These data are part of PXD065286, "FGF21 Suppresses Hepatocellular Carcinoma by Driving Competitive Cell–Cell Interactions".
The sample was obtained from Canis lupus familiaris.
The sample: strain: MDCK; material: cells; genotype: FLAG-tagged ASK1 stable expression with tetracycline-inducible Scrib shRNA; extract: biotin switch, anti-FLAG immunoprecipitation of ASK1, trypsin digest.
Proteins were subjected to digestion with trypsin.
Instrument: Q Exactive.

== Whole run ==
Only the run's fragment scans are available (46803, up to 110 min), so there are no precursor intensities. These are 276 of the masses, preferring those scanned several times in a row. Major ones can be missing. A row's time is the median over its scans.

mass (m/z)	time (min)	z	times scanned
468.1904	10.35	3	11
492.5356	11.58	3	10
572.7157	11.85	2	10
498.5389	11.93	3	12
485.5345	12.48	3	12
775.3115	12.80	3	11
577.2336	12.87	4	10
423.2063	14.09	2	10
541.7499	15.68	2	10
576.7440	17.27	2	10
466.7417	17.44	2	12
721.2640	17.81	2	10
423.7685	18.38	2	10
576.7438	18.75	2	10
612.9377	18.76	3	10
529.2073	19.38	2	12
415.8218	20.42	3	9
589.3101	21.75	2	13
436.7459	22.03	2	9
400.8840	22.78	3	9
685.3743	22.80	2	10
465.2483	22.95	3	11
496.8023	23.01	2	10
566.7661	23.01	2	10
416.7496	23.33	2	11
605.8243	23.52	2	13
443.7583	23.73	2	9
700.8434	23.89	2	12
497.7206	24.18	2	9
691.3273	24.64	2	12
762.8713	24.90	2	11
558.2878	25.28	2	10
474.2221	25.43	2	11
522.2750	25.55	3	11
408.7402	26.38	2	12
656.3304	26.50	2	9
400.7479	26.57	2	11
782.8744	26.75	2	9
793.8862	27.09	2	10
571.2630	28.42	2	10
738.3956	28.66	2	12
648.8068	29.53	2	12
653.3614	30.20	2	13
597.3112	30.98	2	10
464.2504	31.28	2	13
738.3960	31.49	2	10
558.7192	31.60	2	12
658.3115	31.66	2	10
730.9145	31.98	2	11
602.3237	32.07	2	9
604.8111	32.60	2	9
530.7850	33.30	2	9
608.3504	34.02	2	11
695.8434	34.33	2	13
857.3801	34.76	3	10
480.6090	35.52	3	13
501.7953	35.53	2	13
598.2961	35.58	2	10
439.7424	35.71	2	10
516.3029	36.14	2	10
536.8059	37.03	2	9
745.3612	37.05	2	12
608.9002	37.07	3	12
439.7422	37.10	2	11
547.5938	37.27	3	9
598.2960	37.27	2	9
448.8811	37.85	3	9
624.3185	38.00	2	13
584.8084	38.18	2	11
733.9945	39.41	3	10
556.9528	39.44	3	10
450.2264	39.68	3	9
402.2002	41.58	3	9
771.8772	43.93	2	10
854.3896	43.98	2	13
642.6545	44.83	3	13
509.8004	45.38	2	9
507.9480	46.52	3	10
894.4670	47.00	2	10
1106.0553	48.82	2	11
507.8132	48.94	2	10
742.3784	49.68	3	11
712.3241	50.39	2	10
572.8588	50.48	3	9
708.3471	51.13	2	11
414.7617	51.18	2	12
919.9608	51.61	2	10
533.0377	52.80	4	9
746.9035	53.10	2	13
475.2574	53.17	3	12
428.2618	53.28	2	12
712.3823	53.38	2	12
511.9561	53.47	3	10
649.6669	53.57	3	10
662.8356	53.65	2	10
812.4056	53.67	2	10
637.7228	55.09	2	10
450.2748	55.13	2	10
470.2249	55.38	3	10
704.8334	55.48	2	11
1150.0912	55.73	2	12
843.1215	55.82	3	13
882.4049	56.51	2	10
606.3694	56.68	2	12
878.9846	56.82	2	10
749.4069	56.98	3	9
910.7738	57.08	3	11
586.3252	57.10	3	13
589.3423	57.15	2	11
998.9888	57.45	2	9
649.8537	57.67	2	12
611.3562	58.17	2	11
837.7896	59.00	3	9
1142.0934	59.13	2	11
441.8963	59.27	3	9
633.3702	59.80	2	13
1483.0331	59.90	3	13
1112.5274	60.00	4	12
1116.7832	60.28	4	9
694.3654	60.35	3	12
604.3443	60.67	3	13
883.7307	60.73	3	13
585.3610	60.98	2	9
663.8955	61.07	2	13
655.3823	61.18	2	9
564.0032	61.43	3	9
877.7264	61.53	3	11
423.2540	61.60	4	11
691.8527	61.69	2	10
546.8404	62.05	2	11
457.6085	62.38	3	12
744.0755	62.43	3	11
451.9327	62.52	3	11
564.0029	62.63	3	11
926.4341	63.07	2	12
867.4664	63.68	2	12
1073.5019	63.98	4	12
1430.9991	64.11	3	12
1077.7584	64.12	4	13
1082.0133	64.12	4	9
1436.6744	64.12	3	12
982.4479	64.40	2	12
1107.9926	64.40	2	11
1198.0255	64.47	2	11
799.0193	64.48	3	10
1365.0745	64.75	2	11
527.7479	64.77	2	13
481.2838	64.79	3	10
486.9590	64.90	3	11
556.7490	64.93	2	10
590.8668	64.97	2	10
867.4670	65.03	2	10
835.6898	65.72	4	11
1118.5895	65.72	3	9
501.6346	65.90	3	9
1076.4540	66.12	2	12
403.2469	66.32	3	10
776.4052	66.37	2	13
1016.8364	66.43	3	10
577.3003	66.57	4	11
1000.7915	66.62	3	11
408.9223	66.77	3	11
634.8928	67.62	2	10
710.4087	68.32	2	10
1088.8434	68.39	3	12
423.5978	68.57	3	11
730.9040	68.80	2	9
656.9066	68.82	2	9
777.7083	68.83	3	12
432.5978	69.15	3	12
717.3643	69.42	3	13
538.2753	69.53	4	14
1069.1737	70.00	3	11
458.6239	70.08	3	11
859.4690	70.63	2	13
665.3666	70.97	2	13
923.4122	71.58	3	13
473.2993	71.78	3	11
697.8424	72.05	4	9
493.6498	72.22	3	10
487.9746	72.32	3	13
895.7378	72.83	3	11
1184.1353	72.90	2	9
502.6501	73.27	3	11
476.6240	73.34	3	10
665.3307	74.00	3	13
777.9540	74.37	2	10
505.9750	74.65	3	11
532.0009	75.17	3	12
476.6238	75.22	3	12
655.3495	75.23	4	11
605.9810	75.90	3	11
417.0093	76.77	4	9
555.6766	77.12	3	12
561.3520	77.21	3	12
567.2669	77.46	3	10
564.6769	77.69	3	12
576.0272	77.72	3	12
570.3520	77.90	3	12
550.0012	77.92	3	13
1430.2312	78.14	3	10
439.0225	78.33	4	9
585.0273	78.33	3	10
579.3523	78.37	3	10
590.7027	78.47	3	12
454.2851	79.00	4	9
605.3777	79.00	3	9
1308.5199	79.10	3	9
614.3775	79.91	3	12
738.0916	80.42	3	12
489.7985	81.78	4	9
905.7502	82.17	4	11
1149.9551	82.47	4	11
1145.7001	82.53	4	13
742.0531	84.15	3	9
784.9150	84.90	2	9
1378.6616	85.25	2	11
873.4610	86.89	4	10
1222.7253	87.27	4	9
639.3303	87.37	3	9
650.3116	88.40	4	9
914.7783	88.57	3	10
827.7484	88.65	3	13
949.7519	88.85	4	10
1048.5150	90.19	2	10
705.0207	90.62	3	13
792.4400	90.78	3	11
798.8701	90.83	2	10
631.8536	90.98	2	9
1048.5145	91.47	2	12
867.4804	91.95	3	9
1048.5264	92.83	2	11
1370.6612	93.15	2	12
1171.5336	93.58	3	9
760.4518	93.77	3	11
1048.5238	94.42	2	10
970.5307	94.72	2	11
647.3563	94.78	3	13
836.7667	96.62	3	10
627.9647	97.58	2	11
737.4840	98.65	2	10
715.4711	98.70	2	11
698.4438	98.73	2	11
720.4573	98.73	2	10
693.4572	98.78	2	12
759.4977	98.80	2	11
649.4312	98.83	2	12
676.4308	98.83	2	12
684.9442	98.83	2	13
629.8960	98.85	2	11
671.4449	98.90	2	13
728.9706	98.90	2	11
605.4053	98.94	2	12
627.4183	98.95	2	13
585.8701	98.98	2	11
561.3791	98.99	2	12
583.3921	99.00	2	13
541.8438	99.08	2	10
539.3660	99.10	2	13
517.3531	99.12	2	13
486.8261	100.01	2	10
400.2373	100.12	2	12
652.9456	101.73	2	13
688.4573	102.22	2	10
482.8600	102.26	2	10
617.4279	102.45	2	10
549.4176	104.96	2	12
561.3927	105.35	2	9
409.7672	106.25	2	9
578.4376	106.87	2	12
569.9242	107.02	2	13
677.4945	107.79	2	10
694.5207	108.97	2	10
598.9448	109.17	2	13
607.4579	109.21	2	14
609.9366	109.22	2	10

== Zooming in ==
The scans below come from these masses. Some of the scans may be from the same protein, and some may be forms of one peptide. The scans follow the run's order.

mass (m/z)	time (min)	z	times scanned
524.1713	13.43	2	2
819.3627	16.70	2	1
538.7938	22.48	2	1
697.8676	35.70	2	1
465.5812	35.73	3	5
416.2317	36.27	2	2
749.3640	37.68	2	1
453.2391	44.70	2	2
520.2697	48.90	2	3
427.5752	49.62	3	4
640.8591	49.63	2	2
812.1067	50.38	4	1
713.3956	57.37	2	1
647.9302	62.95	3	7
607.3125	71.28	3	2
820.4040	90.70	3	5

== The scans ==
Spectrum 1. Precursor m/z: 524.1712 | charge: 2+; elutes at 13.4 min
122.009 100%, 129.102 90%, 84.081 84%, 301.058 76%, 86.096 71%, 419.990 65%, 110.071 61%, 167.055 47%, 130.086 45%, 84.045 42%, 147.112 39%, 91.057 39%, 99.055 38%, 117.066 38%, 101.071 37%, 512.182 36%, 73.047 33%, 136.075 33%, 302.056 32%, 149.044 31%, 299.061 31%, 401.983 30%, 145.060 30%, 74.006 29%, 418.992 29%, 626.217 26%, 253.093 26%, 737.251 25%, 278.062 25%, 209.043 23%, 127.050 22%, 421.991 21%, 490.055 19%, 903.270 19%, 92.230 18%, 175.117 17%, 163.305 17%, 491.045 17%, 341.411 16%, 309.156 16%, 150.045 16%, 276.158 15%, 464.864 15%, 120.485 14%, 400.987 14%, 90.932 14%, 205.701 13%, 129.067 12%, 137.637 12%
Ranking: {"GSC[+45.9877]QNSC[+45.9877]EK": "fairly high, 90%"}
Protein: Latent-transforming growth factor beta-binding protein 1 (LTBP1, A0A8P0SBA8)
Ion assignments: 129.102 is y1-H2O, 84.081 is imm K-NH3, 130.086 is y1-NH3, 84.045 is imm E-H2O, 147.112 is y1, 117.066 is a2, 101.071 is imm Q, 512.182 is y4, 145.060 is b2, 626.217 is y5, 737.251 is y6-NH3, 127.050 is b2-H2O, 903.270 is y7, 276.158 is y2

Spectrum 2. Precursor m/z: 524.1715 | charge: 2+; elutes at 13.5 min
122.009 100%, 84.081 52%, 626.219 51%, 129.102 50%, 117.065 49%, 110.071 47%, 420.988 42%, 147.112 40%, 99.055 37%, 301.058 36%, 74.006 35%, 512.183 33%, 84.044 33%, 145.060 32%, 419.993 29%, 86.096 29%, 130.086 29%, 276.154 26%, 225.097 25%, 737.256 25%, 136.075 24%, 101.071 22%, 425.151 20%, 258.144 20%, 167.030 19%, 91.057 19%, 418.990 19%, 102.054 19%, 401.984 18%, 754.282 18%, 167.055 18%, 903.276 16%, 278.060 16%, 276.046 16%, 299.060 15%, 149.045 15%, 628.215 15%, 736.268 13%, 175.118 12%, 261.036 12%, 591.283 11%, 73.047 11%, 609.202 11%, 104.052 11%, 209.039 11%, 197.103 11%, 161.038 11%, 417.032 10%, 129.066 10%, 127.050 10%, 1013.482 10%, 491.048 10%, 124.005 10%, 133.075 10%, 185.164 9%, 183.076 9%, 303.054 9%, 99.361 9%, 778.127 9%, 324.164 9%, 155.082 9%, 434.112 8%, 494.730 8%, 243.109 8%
The same precursor as scan 1 and at about the same time. Recurring here: that scan's b2, y1, y2, y4, y5 and y7.
Ranking: {"GSC[+45.9877]QNSC[+45.9877]EK": "fairly high, 90%"}
Protein: Latent-transforming growth factor beta-binding protein 1 (LTBP1, A0A8P0SBA8)
Ion assignments: 84.081 is imm K-NH3, 626.219 is y5, 129.102 is y1-H2O, 117.065 is a2, 147.112 is y1, 512.183 is y4, 84.044 is imm E-H2O, 145.060 is b2, 130.086 is y1-NH3, 276.154 is y2, 737.256 is y6-NH3, 101.071 is imm Q, 425.151 is y3, 258.144 is y2-H2O, 102.054 is imm E, 754.282 is y6, 903.276 is y7, 276.046 is b3-H2O, 736.268 is y6-H2O, 609.202 is y5-NH3, 127.050 is b2-H2O

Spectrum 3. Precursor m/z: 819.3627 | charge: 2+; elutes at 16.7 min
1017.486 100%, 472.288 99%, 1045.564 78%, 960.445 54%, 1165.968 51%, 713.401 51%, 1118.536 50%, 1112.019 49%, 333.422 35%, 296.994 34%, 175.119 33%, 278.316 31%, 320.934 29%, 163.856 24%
Ranking: {"SNSSGSTGGGDMQPSLR": "fairly high, 90%"}
Protein: Ankyrin repeat domain containing 50 (ANKRD50, A0A8C0MQL2)
Ion assignments: 1017.486 is y10, 472.288 is y4, 960.445 is y9, 1118.536 is y11, 175.119 is y1

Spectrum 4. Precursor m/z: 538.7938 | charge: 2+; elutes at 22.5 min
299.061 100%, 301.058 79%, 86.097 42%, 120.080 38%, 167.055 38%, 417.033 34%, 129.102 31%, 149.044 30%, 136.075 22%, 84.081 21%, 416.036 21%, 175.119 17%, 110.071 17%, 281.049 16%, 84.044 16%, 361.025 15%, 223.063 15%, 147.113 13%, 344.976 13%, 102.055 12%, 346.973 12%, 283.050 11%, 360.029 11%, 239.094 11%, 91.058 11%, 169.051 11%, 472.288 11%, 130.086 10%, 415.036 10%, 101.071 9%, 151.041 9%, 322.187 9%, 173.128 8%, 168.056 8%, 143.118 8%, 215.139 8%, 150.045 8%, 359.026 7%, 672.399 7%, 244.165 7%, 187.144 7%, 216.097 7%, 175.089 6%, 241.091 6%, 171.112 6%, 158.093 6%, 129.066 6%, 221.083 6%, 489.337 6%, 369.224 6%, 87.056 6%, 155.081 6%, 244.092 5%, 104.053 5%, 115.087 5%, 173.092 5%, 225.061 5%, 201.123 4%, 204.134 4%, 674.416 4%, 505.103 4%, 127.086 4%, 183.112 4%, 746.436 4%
Ranking: {"MAQTSLLQGK": "fairly high, 90%"}
Protein: Ankyrin repeat domain containing 50 (ANKRD50, A0A8C0MQL2)
Ion assignments: 86.097 is imm L/I, 129.102 is y1-H2O, 84.081 is imm K-NH3, 84.044 is imm Q-NH3, 147.113 is y1, 130.086 is y1-NH3, 101.071 is imm Q, 175.089 is a2, 104.053 is imm M, 204.134 is y2, 746.436 is y7

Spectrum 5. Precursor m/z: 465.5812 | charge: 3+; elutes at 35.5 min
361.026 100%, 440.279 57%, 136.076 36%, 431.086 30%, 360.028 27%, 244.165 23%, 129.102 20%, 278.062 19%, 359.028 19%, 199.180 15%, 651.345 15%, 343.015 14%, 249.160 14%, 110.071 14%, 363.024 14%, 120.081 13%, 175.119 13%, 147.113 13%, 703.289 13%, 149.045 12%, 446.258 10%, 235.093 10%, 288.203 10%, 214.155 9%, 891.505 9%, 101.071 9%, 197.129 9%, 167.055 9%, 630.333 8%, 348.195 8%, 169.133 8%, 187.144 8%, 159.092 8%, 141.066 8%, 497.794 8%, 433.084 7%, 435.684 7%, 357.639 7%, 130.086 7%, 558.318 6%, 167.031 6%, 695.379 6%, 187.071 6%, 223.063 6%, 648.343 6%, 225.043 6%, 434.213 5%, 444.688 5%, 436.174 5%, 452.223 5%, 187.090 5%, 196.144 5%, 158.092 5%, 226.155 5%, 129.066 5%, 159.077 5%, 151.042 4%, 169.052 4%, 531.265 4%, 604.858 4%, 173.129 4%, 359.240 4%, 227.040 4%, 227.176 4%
Ranking: {"LC[+45.9877]QIPVHGASVPK": "fairly high, 90%"}
Protein: Latent-transforming growth factor beta-binding protein 1 (LTBP1, A0A8P0SBA8)
Ion assignments: 244.165 is y2, 129.102 is y1-H2O, 110.071 is imm H, 147.113 is y1, 446.258 is y9^2, 235.093 is a2, 891.505 is y9, 101.071 is imm Q, 348.195 is y7^2, 130.086 is y1-NH3, 558.318 is y6, 695.379 is y7, 226.155 is y2-H2O

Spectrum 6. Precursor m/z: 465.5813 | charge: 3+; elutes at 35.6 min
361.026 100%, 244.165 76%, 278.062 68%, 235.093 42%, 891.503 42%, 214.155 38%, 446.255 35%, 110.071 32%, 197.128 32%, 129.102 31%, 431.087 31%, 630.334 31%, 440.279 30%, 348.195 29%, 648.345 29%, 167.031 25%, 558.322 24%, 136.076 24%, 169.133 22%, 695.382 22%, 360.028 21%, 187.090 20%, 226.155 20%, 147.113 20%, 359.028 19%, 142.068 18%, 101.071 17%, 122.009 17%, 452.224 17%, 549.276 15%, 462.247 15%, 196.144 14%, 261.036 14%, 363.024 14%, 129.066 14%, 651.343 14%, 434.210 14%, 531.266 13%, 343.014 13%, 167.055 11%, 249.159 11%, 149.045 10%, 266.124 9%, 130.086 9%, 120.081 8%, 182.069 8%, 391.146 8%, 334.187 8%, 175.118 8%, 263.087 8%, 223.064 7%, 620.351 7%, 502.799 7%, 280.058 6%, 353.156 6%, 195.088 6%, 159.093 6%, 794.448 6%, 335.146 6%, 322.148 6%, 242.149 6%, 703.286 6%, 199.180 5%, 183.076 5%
Same precursor as scan 5 and at about the same time. Recurring here: that scan's y1, y2, y6, y7, y7^2, y9 and y9^2.
Ranking: {"LC[+45.9877]QIPVHGASVPK": "fairly high, 90%"}
Protein: Latent-transforming growth factor beta-binding protein 1 (LTBP1, A0A8P0SBA8)
Ion assignments: 244.165 is y2, 235.093 is a2, 891.503 is y9, 446.255 is y9^2, 110.071 is imm H, 129.102 is y1-H2O, 348.195 is y7^2, 558.322 is y6, 695.382 is y7, 226.155 is y2-H2O, 147.113 is y1, 101.071 is imm Q, 549.276 is internal-PVHGAS, 462.247 is internal-PVHGA, 266.124 is internal-HGA, 130.086 is y1-NH3, 391.146 is b3, 334.187 is internal-PVH, 263.087 is b2, 502.799 is y10^2, 353.156 is internal-HGAS, 794.448 is y8, 242.149 is y5-H2O^2

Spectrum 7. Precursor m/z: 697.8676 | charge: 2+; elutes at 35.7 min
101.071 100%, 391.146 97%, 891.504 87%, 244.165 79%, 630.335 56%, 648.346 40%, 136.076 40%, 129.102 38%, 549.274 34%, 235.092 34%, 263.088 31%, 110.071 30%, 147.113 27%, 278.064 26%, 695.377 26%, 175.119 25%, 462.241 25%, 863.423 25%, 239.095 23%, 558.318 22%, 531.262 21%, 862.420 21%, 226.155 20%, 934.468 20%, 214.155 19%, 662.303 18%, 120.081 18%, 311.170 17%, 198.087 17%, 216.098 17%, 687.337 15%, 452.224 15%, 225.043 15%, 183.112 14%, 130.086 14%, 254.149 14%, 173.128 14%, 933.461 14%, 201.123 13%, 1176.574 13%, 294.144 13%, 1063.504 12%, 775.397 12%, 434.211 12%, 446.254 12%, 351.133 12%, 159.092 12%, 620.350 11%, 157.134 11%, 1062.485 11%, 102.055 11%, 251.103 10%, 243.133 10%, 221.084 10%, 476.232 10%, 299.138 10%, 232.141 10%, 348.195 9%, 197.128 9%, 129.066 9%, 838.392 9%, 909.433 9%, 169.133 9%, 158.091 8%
Same neutral mass as scan 5, in a different charge state and at about the same time. The peaks in common include that scan's y1, y2, y6, y7, y7^2, y9 and y9^2.
Ranking: {"LC[+45.9877]QIPVHGASVPK": "fairly high, 90%"}
Protein: Latent-transforming growth factor beta-binding protein 1 (LTBP1, A0A8P0SBA8)
Ion assignments: 101.071 is imm Q, 391.146 is b3, 891.504 is y9, 244.165 is y2, 129.102 is y1-H2O, 549.274 is internal-PVHGAS, 235.092 is a2, 263.088 is b2, 110.071 is imm H, 147.113 is y1, 695.377 is y7, 462.241 is internal-PVHGA, 558.318 is y6, 226.155 is y2-H2O, 198.087 is internal-GAS-H2O, 216.098 is internal-GAS, 130.086 is y1-NH3, 446.254 is y9^2, 348.195 is y7^2

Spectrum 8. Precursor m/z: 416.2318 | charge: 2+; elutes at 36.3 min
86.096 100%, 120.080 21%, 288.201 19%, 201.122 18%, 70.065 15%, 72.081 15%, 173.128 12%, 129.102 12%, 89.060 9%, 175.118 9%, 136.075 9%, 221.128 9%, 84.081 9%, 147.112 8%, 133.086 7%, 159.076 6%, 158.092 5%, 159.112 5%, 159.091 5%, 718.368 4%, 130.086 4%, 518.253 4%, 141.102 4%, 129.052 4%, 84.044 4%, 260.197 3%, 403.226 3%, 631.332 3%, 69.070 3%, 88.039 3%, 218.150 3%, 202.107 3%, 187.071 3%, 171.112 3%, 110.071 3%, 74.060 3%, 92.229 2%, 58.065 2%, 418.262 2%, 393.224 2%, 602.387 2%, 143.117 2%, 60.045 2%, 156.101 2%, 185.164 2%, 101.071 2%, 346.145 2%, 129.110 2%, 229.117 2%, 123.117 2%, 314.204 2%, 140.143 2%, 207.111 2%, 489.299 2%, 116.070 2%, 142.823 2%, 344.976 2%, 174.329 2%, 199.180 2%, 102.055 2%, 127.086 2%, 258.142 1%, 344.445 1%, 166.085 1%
Ranking: {"ISLDDLR": "high, 99%"}
Protein: Ankyrin repeat domain containing 50 (ANKRD50, A0A8C0MQL2)
Ion assignments: 86.096 is imm L/I, 288.201 is y2, 201.122 is b2, 173.128 is a2, 175.118 is y1, 158.092 is y1-NH3, 718.368 is y6, 518.253 is y4, 403.226 is y3, 631.332 is y5, 88.039 is imm D, 60.045 is imm S, 229.117 is internal-LD, 314.204 is b3

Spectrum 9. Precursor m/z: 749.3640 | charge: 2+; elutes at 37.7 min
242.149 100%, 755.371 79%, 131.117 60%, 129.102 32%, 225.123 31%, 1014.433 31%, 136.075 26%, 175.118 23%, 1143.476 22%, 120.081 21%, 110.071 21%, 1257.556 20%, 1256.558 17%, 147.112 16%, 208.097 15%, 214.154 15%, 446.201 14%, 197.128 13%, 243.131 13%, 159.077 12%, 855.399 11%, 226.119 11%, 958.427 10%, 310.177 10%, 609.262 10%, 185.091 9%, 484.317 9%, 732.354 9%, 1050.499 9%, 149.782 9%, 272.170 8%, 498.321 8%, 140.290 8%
Ranking: {"LQIEGSDPSFNYK": "high, 99%"}
Protein: Ankyrin repeat domain containing 50 (ANKRD50, A0A8C0MQL2)
Ion assignments: 242.149 is b2, 755.371 is y6, 129.102 is y1-H2O, 225.123 is b2-NH3, 1014.433 is y9, 136.075 is imm Y, 1143.476 is y10, 120.081 is imm F, 1257.556 is y11 isotope, 1256.558 is y11, 147.112 is y1, 214.154 is a2, 446.201 is internal-PSFN, 243.131 is internal-IE, 310.177 is y2, 609.262 is internal-PSFNY, 185.091 is internal-PS

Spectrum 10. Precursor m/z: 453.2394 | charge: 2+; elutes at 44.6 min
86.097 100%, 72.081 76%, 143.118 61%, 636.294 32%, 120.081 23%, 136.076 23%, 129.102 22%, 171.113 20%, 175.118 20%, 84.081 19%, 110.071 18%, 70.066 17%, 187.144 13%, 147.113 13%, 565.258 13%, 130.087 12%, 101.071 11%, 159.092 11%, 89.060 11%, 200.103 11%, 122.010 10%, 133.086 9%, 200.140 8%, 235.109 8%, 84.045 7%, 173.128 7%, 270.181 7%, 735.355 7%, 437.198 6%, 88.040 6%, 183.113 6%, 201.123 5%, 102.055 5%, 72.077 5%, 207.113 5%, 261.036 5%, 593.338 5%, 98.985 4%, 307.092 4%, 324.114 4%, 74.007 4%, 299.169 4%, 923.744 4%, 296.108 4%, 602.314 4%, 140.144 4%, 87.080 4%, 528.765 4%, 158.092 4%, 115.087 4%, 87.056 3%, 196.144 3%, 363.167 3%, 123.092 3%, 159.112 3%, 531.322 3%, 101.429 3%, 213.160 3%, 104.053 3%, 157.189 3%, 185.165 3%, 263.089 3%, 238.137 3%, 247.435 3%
Ranking: {"GLVAQIC[+45.9877]R": "fairly high, 90%"}
Protein: Ankyrin repeat domain containing 50 (ANKRD50, A0A8C0MQL2)
Ion assignments: 86.097 is imm L/I, 72.081 is imm V, 143.118 is a2, 636.294 is y5, 171.113 is b2, 175.118 is y1, 565.258 is y4, 101.071 is imm Q, 200.103 is internal-AQ, 84.045 is imm Q-NH3, 270.181 is b3, 735.355 is y6, 437.198 is y3, 307.092 is y2-NH3, 324.114 is y2, 299.169 is internal-VAQ, 158.092 is y1-NH3, 213.160 is internal-LV, 185.165 is internal-LV-CO, 263.089 is internal-IC[+45.9877]

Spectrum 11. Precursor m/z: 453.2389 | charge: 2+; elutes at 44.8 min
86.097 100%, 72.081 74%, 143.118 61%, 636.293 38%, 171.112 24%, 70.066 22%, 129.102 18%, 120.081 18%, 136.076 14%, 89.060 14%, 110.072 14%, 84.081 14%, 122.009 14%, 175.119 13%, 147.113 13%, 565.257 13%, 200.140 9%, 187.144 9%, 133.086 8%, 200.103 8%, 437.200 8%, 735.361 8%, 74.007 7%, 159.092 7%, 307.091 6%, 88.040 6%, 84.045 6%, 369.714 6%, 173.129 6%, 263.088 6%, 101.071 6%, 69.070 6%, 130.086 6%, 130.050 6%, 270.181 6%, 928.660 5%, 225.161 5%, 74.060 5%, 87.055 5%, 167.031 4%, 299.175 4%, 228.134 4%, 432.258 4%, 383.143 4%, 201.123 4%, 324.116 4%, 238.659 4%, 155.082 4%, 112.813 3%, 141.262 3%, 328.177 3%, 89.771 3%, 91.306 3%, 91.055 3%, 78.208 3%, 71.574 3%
Same precursor as scan 10 and at about the same time. The peaks in common include that scan's b2, b3, y1, y2, y3, y4, y5 and y6.
Ranking: {"GLVAQIC[+45.9877]R": "fairly high, 90%"}
Protein: Ankyrin repeat domain containing 50 (ANKRD50, A0A8C0MQL2)
Ion assignments: 86.097 is imm L/I, 72.081 is imm V, 143.118 is a2, 636.293 is y5, 171.112 is b2, 175.119 is y1, 565.257 is y4, 200.103 is internal-AQ, 437.200 is y3, 735.361 is y6, 307.091 is y2-NH3, 84.045 is imm Q-NH3, 263.088 is internal-IC[+45.9877], 101.071 is imm Q, 270.181 is b3, 324.116 is y2

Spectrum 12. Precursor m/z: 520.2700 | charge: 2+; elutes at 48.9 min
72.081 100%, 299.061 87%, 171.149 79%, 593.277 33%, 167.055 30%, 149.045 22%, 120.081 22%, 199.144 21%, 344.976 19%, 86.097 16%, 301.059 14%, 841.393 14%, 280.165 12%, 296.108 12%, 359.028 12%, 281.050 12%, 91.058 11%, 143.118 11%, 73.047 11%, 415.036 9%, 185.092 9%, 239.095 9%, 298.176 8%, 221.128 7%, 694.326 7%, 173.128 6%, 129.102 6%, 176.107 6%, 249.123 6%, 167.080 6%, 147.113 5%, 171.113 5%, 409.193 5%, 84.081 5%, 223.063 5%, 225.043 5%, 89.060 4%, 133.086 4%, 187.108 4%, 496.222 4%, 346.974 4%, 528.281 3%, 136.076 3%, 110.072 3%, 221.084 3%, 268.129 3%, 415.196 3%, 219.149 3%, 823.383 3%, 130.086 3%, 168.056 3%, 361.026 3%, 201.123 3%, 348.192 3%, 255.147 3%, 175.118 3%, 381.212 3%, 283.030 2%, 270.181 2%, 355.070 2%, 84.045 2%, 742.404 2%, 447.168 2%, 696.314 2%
Ranking: {"VVFTPSIC[+45.9877]K": "fairly high, 90%"}
Protein: Latent-transforming growth factor beta-binding protein 1 (LTBP1, A0A8P0SBA8)
Ion assignments: 72.081 is imm V, 171.149 is a2, 593.277 is y5, 120.081 is imm F, 199.144 is b2, 86.097 is imm L/I, 841.393 is y7, 280.165 is internal-PSI-H2O, 296.108 is y2, 185.092 is internal-PS, 298.176 is internal-PSI, 221.128 is internal-FT-CO, 694.326 is y6, 173.128 is internal-SI-CO, 129.102 is y1-H2O, 249.123 is internal-FT, 167.080 is internal-PS-H2O, 147.113 is y1, 409.193 is y3, 84.081 is imm K-NH3, 496.222 is y4, 823.383 is y7-H2O, 130.086 is y1-NH3, 201.123 is internal-SI, 348.192 is internal-VFT

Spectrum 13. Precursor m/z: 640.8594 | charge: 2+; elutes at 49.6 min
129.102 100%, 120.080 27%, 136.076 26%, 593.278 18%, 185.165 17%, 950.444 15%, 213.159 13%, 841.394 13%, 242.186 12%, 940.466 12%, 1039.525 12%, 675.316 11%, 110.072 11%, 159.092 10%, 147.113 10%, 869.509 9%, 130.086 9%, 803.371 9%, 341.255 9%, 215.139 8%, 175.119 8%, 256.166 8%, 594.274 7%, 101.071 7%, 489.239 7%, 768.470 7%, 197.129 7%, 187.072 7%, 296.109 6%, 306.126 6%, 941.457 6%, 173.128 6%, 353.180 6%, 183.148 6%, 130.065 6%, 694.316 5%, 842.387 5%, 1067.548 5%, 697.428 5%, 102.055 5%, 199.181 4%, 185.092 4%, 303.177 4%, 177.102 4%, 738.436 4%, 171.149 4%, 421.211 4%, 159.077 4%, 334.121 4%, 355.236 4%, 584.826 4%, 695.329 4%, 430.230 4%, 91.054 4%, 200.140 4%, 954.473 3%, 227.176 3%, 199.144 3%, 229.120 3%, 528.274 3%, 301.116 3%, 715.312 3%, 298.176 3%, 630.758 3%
Relative to scan 12, this peptide measures about 241.18 Da heavier. Recurring here: scan 12's y1, y2, y5 and y7.
Ranking: {"IKVVFTPSIC[+45.9877]K": "fairly high, 90%"}
Protein: Latent-transforming growth factor beta-binding protein 1 (LTBP1, A0A8P0SBA8)
Ion assignments: 129.102 is y1-H2O, 120.080 is imm F, 593.278 is y5, 841.394 is y7, 242.186 is b2, 940.466 is y8, 1039.525 is y9, 147.113 is y1, 130.086 is y1-NH3, 341.255 is b3, 768.470 is b7-NH3, 296.109 is y2, 298.176 is internal-PSI

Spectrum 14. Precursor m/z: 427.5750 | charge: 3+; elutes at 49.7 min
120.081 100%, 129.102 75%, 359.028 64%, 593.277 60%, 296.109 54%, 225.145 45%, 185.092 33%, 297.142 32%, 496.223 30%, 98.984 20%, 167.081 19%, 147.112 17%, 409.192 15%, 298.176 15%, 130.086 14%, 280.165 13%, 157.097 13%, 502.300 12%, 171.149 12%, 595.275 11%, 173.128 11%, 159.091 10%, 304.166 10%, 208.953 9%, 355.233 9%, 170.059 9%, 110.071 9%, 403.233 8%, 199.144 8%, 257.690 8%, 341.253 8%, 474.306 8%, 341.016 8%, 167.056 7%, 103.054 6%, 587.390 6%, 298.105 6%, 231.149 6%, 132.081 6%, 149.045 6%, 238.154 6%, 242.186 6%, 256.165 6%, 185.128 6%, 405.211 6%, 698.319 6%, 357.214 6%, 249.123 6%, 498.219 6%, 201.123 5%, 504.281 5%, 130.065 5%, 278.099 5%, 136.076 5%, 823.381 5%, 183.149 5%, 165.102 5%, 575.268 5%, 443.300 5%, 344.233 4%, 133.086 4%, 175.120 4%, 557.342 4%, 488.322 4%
The same neutral mass as scan 13, in a different charge state and at about the same time. The peaks in common include scan 13's b2, b3, y1, y2 and y5.
Ranking: {"IKVVFTPSIC[+45.9877]K": "fairly high, 90%"}
Protein: Latent-transforming growth factor beta-binding protein 1 (LTBP1, A0A8P0SBA8)
Ion assignments: 120.081 is imm F, 129.102 is y1-H2O, 593.277 is y5, 296.109 is y2, 297.142 is y5^2, 496.223 is y4, 147.112 is y1, 409.192 is y3, 298.176 is internal-PSI, 130.086 is y1-NH3, 280.165 is internal-PSI-H2O, 341.253 is b3, 474.306 is internal-KVVF, 587.390 is b5, 242.186 is b2, 278.099 is y2-H2O, 823.381 is y7-H2O, 575.268 is y5-H2O

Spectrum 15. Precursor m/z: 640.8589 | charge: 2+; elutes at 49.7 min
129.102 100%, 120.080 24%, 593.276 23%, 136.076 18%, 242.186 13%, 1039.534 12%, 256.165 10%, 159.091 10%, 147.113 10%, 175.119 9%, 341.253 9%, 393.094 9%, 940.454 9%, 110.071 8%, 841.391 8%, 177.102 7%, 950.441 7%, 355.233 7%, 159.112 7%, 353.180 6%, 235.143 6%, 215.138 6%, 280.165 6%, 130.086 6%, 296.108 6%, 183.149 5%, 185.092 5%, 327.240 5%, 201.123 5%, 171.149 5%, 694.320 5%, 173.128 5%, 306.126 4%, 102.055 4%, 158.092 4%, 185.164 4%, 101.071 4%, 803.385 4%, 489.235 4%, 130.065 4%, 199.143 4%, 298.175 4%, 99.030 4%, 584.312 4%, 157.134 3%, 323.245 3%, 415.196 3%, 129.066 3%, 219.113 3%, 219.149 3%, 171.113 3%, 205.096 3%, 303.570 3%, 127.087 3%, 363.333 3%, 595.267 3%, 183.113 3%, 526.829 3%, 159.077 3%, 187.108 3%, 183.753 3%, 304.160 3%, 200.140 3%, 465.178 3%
Same neutral mass as scan 14, at another charge and at about the same time. The peaks in common include that scan's b2, b3, y1, y2 and y5.
Ranking: {"IKVVFTPSIC[+45.9877]K": "fairly high, 90%"}
Protein: Latent-transforming growth factor beta-binding protein 1 (LTBP1, A0A8P0SBA8)
Ion assignments: 129.102 is y1-H2O, 120.080 is imm F, 593.276 is y5, 242.186 is b2, 1039.534 is y9, 147.113 is y1, 341.253 is b3, 940.454 is y8, 841.391 is y7, 280.165 is internal-PSI-H2O, 130.086 is y1-NH3, 296.108 is y2, 327.240 is internal-KVV, 694.320 is y6, 298.175 is internal-PSI, 584.312 is y10^2, 323.245 is b3-H2O

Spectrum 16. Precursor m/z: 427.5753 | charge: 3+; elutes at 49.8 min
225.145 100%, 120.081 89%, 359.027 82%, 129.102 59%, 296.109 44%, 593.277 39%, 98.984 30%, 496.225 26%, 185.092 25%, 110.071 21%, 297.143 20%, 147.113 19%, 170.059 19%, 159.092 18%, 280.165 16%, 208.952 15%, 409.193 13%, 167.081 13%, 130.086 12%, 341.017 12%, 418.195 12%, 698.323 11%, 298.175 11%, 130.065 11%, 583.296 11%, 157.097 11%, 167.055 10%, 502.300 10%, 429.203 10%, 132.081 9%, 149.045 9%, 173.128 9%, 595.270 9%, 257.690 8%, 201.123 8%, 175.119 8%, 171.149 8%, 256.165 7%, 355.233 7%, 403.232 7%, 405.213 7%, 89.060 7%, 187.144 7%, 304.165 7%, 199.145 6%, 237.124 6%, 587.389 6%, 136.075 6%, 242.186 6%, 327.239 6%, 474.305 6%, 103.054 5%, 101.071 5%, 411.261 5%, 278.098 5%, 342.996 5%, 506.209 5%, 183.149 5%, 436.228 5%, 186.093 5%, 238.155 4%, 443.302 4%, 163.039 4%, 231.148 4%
Same neutral mass as scan 13, at another charge and at about the same time. Recurring here: scan 13's b2, y1, y2 and y5.
Ranking: {"IKVVFTPSIC[+45.9877]K": "fairly high, 90%"}
Protein: Latent-transforming growth factor beta-binding protein 1 (LTBP1, A0A8P0SBA8)
Ion assignments: 120.081 is imm F, 129.102 is y1-H2O, 296.109 is y2, 593.277 is y5, 496.225 is y4, 297.143 is y5^2, 147.113 is y1, 280.165 is internal-PSI-H2O, 409.193 is y3, 130.086 is y1-NH3, 298.175 is internal-PSI, 587.389 is b5, 242.186 is b2, 327.239 is internal-KVV, 474.305 is internal-KVVF, 278.098 is y2-H2O

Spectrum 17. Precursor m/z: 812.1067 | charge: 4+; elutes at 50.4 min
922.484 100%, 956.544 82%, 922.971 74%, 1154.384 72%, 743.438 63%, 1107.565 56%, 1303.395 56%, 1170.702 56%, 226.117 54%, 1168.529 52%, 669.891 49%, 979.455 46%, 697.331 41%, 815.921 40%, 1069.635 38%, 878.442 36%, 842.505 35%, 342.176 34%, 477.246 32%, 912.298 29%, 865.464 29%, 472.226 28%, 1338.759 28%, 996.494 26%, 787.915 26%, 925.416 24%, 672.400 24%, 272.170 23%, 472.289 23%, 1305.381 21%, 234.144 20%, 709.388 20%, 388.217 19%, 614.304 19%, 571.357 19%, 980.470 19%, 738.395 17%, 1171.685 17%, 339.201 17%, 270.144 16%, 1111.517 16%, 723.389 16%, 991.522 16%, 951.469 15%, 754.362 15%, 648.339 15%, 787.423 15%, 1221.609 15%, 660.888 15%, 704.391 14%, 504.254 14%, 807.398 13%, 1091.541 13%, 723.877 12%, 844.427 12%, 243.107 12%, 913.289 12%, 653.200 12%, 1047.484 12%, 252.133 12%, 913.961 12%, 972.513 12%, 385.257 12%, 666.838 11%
Ranking: {"GGGGSRPQGPQKPQLQGVNVC[+45.9877]GGQC[+45.9877]C[+45.9877]HGWSK": "fairly high, 90%"}
Protein: Latent-transforming growth factor beta-binding protein 1 (LTBP1, A0A8P0SBA8)
Ion assignments: 922.484 is b19^2, 1154.384 is y10, 1107.565 is b12, 1303.395 is y11, 979.455 is b11, 697.331 is b8, 815.921 is b17^2, 477.246 is y4, 912.298 is y7, 865.464 is b18^2, 472.226 is b6, 925.416 is y25^3, 234.144 is y2, 614.304 is y5, 339.201 is internal-PQL, 723.389 is b15^2, 951.469 is a11, 754.362 is b9, 648.339 is b20^3, 787.423 is b16^2, 807.398 is b17-NH3^2, 243.107 is internal-GGQ, 913.961 is b19-NH3^2, 666.838 is b14^2

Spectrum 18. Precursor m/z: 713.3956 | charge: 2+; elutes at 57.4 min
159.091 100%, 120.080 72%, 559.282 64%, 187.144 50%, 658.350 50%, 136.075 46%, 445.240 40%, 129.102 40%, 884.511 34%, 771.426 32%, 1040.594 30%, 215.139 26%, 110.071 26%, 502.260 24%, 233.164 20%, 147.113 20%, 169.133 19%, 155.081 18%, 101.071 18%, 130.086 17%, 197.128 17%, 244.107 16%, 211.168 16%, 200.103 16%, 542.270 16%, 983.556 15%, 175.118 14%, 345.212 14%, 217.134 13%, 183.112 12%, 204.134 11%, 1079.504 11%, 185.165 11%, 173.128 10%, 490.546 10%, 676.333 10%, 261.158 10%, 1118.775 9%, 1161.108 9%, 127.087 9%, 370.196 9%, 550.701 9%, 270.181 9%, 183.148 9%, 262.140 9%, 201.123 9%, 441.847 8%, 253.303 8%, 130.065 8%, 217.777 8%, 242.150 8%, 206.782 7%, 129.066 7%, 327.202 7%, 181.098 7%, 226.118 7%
Ranking: {"GAAWGVLLVGGPGSGK": "high, 99%"}
Protein: Ankyrin repeat domain containing 50 (ANKRD50, A0A8C0MQL2)
Ion assignments: 159.091 is imm W, 559.282 is y7, 658.350 is y8, 445.240 is y5, 129.102 is y1-H2O, 884.511 is y10, 771.426 is y9, 502.260 is y6, 147.113 is y1, 155.081 is internal-GP, 101.071 is a2, 130.086 is y1-NH3, 244.107 is internal-WG, 200.103 is b3, 542.270 is b6, 204.134 is y2, 127.087 is internal-GP-CO, 270.181 is internal-GVL, 129.066 is b2, 327.202 is internal-LVGG

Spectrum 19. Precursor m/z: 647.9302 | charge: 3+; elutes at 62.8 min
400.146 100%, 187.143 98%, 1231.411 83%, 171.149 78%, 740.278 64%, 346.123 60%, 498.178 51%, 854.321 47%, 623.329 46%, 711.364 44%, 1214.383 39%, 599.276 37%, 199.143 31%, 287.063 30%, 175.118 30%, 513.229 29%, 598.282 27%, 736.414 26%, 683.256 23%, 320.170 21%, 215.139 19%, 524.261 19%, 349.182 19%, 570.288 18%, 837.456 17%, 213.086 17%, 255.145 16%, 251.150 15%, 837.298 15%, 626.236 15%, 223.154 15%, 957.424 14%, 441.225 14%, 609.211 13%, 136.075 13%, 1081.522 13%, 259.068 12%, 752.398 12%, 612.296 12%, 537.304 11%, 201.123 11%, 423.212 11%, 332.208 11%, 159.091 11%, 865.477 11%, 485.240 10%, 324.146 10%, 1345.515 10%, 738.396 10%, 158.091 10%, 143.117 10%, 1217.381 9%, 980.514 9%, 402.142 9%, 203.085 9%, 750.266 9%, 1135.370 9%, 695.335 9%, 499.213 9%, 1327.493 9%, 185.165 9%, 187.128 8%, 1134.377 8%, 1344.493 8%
Ranking: {"VVIC[+45.9877]HLPC[+45.9877]MNGGQC[+45.9877]SSR": "fairly high, 90%"}
Protein: Latent-transforming growth factor beta-binding protein 1 (LTBP1, A0A8P0SBA8)
Ion assignments: 400.146 is internal-IC[+45.9877]H, 1231.411 is y11, 171.149 is a2, 740.278 is y7, 498.178 is y4, 854.321 is y8, 711.364 is b6, 1214.383 is y11-NH3, 199.143 is b2, 287.063 is internal-C[+45.9877]H, 175.118 is y1, 513.229 is internal-IC[+45.9877]HL, 598.282 is b5, 683.256 is y6, 349.182 is y3, 570.288 is a5, 251.150 is internal-HL, 837.298 is y8-NH3, 626.236 is y5, 223.154 is internal-HL-CO, 609.211 is y5-NH3, 259.068 is internal-C[+45.9877]H-CO, 158.091 is y1-NH3, 499.213 is internal-VIC[+45.9877]H, 1344.493 is y12

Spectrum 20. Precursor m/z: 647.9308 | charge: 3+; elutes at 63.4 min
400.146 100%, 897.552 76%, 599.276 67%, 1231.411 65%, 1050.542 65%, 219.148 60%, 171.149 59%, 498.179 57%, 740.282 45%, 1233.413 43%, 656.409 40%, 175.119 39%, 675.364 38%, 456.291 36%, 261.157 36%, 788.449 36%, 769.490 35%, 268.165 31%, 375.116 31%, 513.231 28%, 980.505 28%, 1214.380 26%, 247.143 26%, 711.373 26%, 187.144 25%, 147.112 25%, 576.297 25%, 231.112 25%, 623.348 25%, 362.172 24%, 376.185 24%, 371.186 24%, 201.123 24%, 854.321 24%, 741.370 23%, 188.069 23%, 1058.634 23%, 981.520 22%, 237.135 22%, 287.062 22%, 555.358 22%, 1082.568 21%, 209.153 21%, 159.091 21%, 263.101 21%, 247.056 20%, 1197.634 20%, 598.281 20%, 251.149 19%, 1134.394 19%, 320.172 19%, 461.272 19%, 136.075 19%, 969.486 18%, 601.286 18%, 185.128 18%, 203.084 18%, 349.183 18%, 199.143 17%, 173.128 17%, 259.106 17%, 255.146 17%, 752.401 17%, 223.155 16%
Same precursor as scan 19. Recurring here: that scan's b5, b6, y1, y3, y4, y7, y8 and y11.
Ranking: {"VVIC[+45.9877]HLPC[+45.9877]MNGGQC[+45.9877]SSR": "fairly high, 90%"}
Protein: Latent-transforming growth factor beta-binding protein 1 (LTBP1, A0A8P0SBA8)
Ion assignments: 400.146 is internal-IC[+45.9877]H, 1231.411 is y11, 171.149 is a2, 498.179 is y4, 740.282 is y7, 175.119 is y1, 513.231 is internal-IC[+45.9877]HL, 1214.380 is y11-NH3, 711.373 is b6, 854.321 is y8, 598.281 is b5, 349.183 is y3, 199.143 is b2

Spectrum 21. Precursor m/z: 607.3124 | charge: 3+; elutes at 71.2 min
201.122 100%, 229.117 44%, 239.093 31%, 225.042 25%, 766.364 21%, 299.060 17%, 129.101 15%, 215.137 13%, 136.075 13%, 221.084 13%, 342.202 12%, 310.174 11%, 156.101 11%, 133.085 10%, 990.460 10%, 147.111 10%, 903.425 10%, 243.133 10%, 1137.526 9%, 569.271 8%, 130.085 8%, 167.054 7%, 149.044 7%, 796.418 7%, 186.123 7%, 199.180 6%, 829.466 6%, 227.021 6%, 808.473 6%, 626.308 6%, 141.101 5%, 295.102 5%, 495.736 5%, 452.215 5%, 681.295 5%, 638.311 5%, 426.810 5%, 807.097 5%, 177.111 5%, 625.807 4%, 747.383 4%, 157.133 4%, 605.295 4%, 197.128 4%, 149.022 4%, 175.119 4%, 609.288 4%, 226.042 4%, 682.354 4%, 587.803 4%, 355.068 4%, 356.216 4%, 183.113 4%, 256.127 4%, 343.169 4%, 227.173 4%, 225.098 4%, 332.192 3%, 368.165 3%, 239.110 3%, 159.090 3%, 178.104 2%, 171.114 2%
Ranking: {"DIVELLFSHGADVNYK": "high, 99%"}
Protein: Ankyrin repeat domain containing 50 (ANKRD50, A0A8C0MQL2)
Ion assignments: 201.122 is a2, 229.117 is b2, 766.364 is y7, 129.101 is y1-H2O, 215.137 is internal-EL-CO, 136.075 is imm Y, 342.202 is internal-IVE, 310.174 is y2, 990.460 is y9, 147.111 is y1, 903.425 is y8, 243.133 is internal-EL, 1137.526 is y10, 569.271 is y10^2, 130.085 is y1-NH3, 796.418 is y14^2, 199.180 is internal-LL-CO, 626.308 is y11^2 isotope, 495.736 is y9^2, 452.215 is y8^2, 638.311 is y5, 625.807 is y11^2, 682.354 is y12^2, 356.216 is internal-ELL, 227.173 is internal-LL, 225.098 is internal-SH

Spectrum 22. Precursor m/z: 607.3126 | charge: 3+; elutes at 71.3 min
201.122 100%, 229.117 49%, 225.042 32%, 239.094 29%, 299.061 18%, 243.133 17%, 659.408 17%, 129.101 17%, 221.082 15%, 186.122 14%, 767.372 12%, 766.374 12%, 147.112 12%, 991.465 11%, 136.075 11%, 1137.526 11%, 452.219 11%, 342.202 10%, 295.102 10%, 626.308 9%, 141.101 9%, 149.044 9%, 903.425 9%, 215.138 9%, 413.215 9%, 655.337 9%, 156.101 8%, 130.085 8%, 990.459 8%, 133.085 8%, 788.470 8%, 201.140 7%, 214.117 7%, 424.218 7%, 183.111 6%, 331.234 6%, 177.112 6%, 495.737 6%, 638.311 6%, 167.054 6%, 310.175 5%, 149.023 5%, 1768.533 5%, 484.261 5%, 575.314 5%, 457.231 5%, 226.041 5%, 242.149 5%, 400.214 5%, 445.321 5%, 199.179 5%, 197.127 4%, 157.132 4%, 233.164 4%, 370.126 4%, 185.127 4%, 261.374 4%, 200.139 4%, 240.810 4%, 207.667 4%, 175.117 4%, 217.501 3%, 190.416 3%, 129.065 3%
The same precursor as scan 21 and at about the same time. Recurring here: that scan's y2, y5, y7, y8, y8^2, y9, y9^2 and y10.
Ranking: {"DIVELLFSHGADVNYK": "high, 99%"}
Protein: Ankyrin repeat domain containing 50 (ANKRD50, A0A8C0MQL2)
Ion assignments: 201.122 is a2, 229.117 is b2, 129.101 is y1-H2O, 766.374 is y7, 147.112 is y1, 136.075 is imm Y, 1137.526 is y10, 452.219 is y8^2, 342.202 is internal-IVE, 903.425 is y8, 130.085 is y1-NH3, 990.459 is y9, 424.218 is y3, 495.737 is y9^2, 638.311 is y5, 310.175 is y2, 457.231 is b4

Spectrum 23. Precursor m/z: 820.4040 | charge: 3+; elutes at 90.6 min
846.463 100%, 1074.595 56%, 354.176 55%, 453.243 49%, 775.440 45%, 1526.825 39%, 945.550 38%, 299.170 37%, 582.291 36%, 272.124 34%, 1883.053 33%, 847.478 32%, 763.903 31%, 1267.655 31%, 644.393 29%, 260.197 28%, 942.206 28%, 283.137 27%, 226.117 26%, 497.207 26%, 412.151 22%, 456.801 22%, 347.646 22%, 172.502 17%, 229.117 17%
Ranking: {"NAIDDGC[+45.9877]VVPGAGAVEVAMAEALIK": "fairly high, 90%"}
Protein: Chaperonin containing TCP1 subunit 6A (CCT6A, A0A8C0LVR4)
Ion assignments: 846.463 is y8, 1074.595 is y10, 354.176 is internal-PGAGA, 453.243 is internal-PGAGAV, 775.440 is y7, 1526.825 is y16, 945.550 is y9, 299.170 is b3, 272.124 is internal-AEA, 763.903 is y16^2, 644.393 is y6, 260.197 is y2, 226.117 is internal-PGA, 229.117 is internal-ID

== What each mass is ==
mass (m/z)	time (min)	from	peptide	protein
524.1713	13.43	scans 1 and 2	GSC[+45.9877]QNSC[+45.9877]EK	LTBP1
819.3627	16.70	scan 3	SNSSGSTGGGDMQPSLR	ANKRD50
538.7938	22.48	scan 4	MAQTSLLQGK	ANKRD50
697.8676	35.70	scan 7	LC[+45.9877]QIPVHGASVPK	LTBP1
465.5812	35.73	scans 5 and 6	LC[+45.9877]QIPVHGASVPK	LTBP1
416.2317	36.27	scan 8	ISLDDLR	ANKRD50
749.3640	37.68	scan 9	LQIEGSDPSFNYK	ANKRD50
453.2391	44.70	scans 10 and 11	GLVAQIC[+45.9877]R	ANKRD50
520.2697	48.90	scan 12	VVFTPSIC[+45.9877]K	LTBP1
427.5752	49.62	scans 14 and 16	IKVVFTPSIC[+45.9877]K	LTBP1
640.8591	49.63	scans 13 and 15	IKVVFTPSIC[+45.9877]K	LTBP1
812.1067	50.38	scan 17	GGGGSRPQGPQKPQLQGVNVC[+45.9877]GGQC[+45.9877]C[+45.9877]HGWSK	LTBP1
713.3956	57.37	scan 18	GAAWGVLLVGGPGSGK	ANKRD50
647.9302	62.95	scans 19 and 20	VVIC[+45.9877]HLPC[+45.9877]MNGGQC[+45.9877]SSR	LTBP1
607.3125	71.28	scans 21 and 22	DIVELLFSHGADVNYK	ANKRD50
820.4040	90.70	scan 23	NAIDDGC[+45.9877]VVPGAGAVEVAMAEALIK	CCT6A

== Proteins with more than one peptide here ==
- Scans 1, 2, 5, 6, 7, 12, 13, 14, 15, 16, 17, 19 and 20: 6 peptides of Latent-transforming growth factor beta-binding protein 1 (LTBP1, A0A8P0SBA8). These scans cover residues 138-168, 341-351, 357-365, 389-405 and 418-430 of its 1708 residues.
- Scans 3, 4, 8, 9, 10, 11, 18, 21 and 22: 7 peptides of Ankyrin repeat domain containing 50 (ANKRD50, A0A8C0MQL2). These scans cover residues 12-21, 68-83, 129-136, 252-258, 927-942, 1135-1151 and 1412-1424 of its 1429 residues.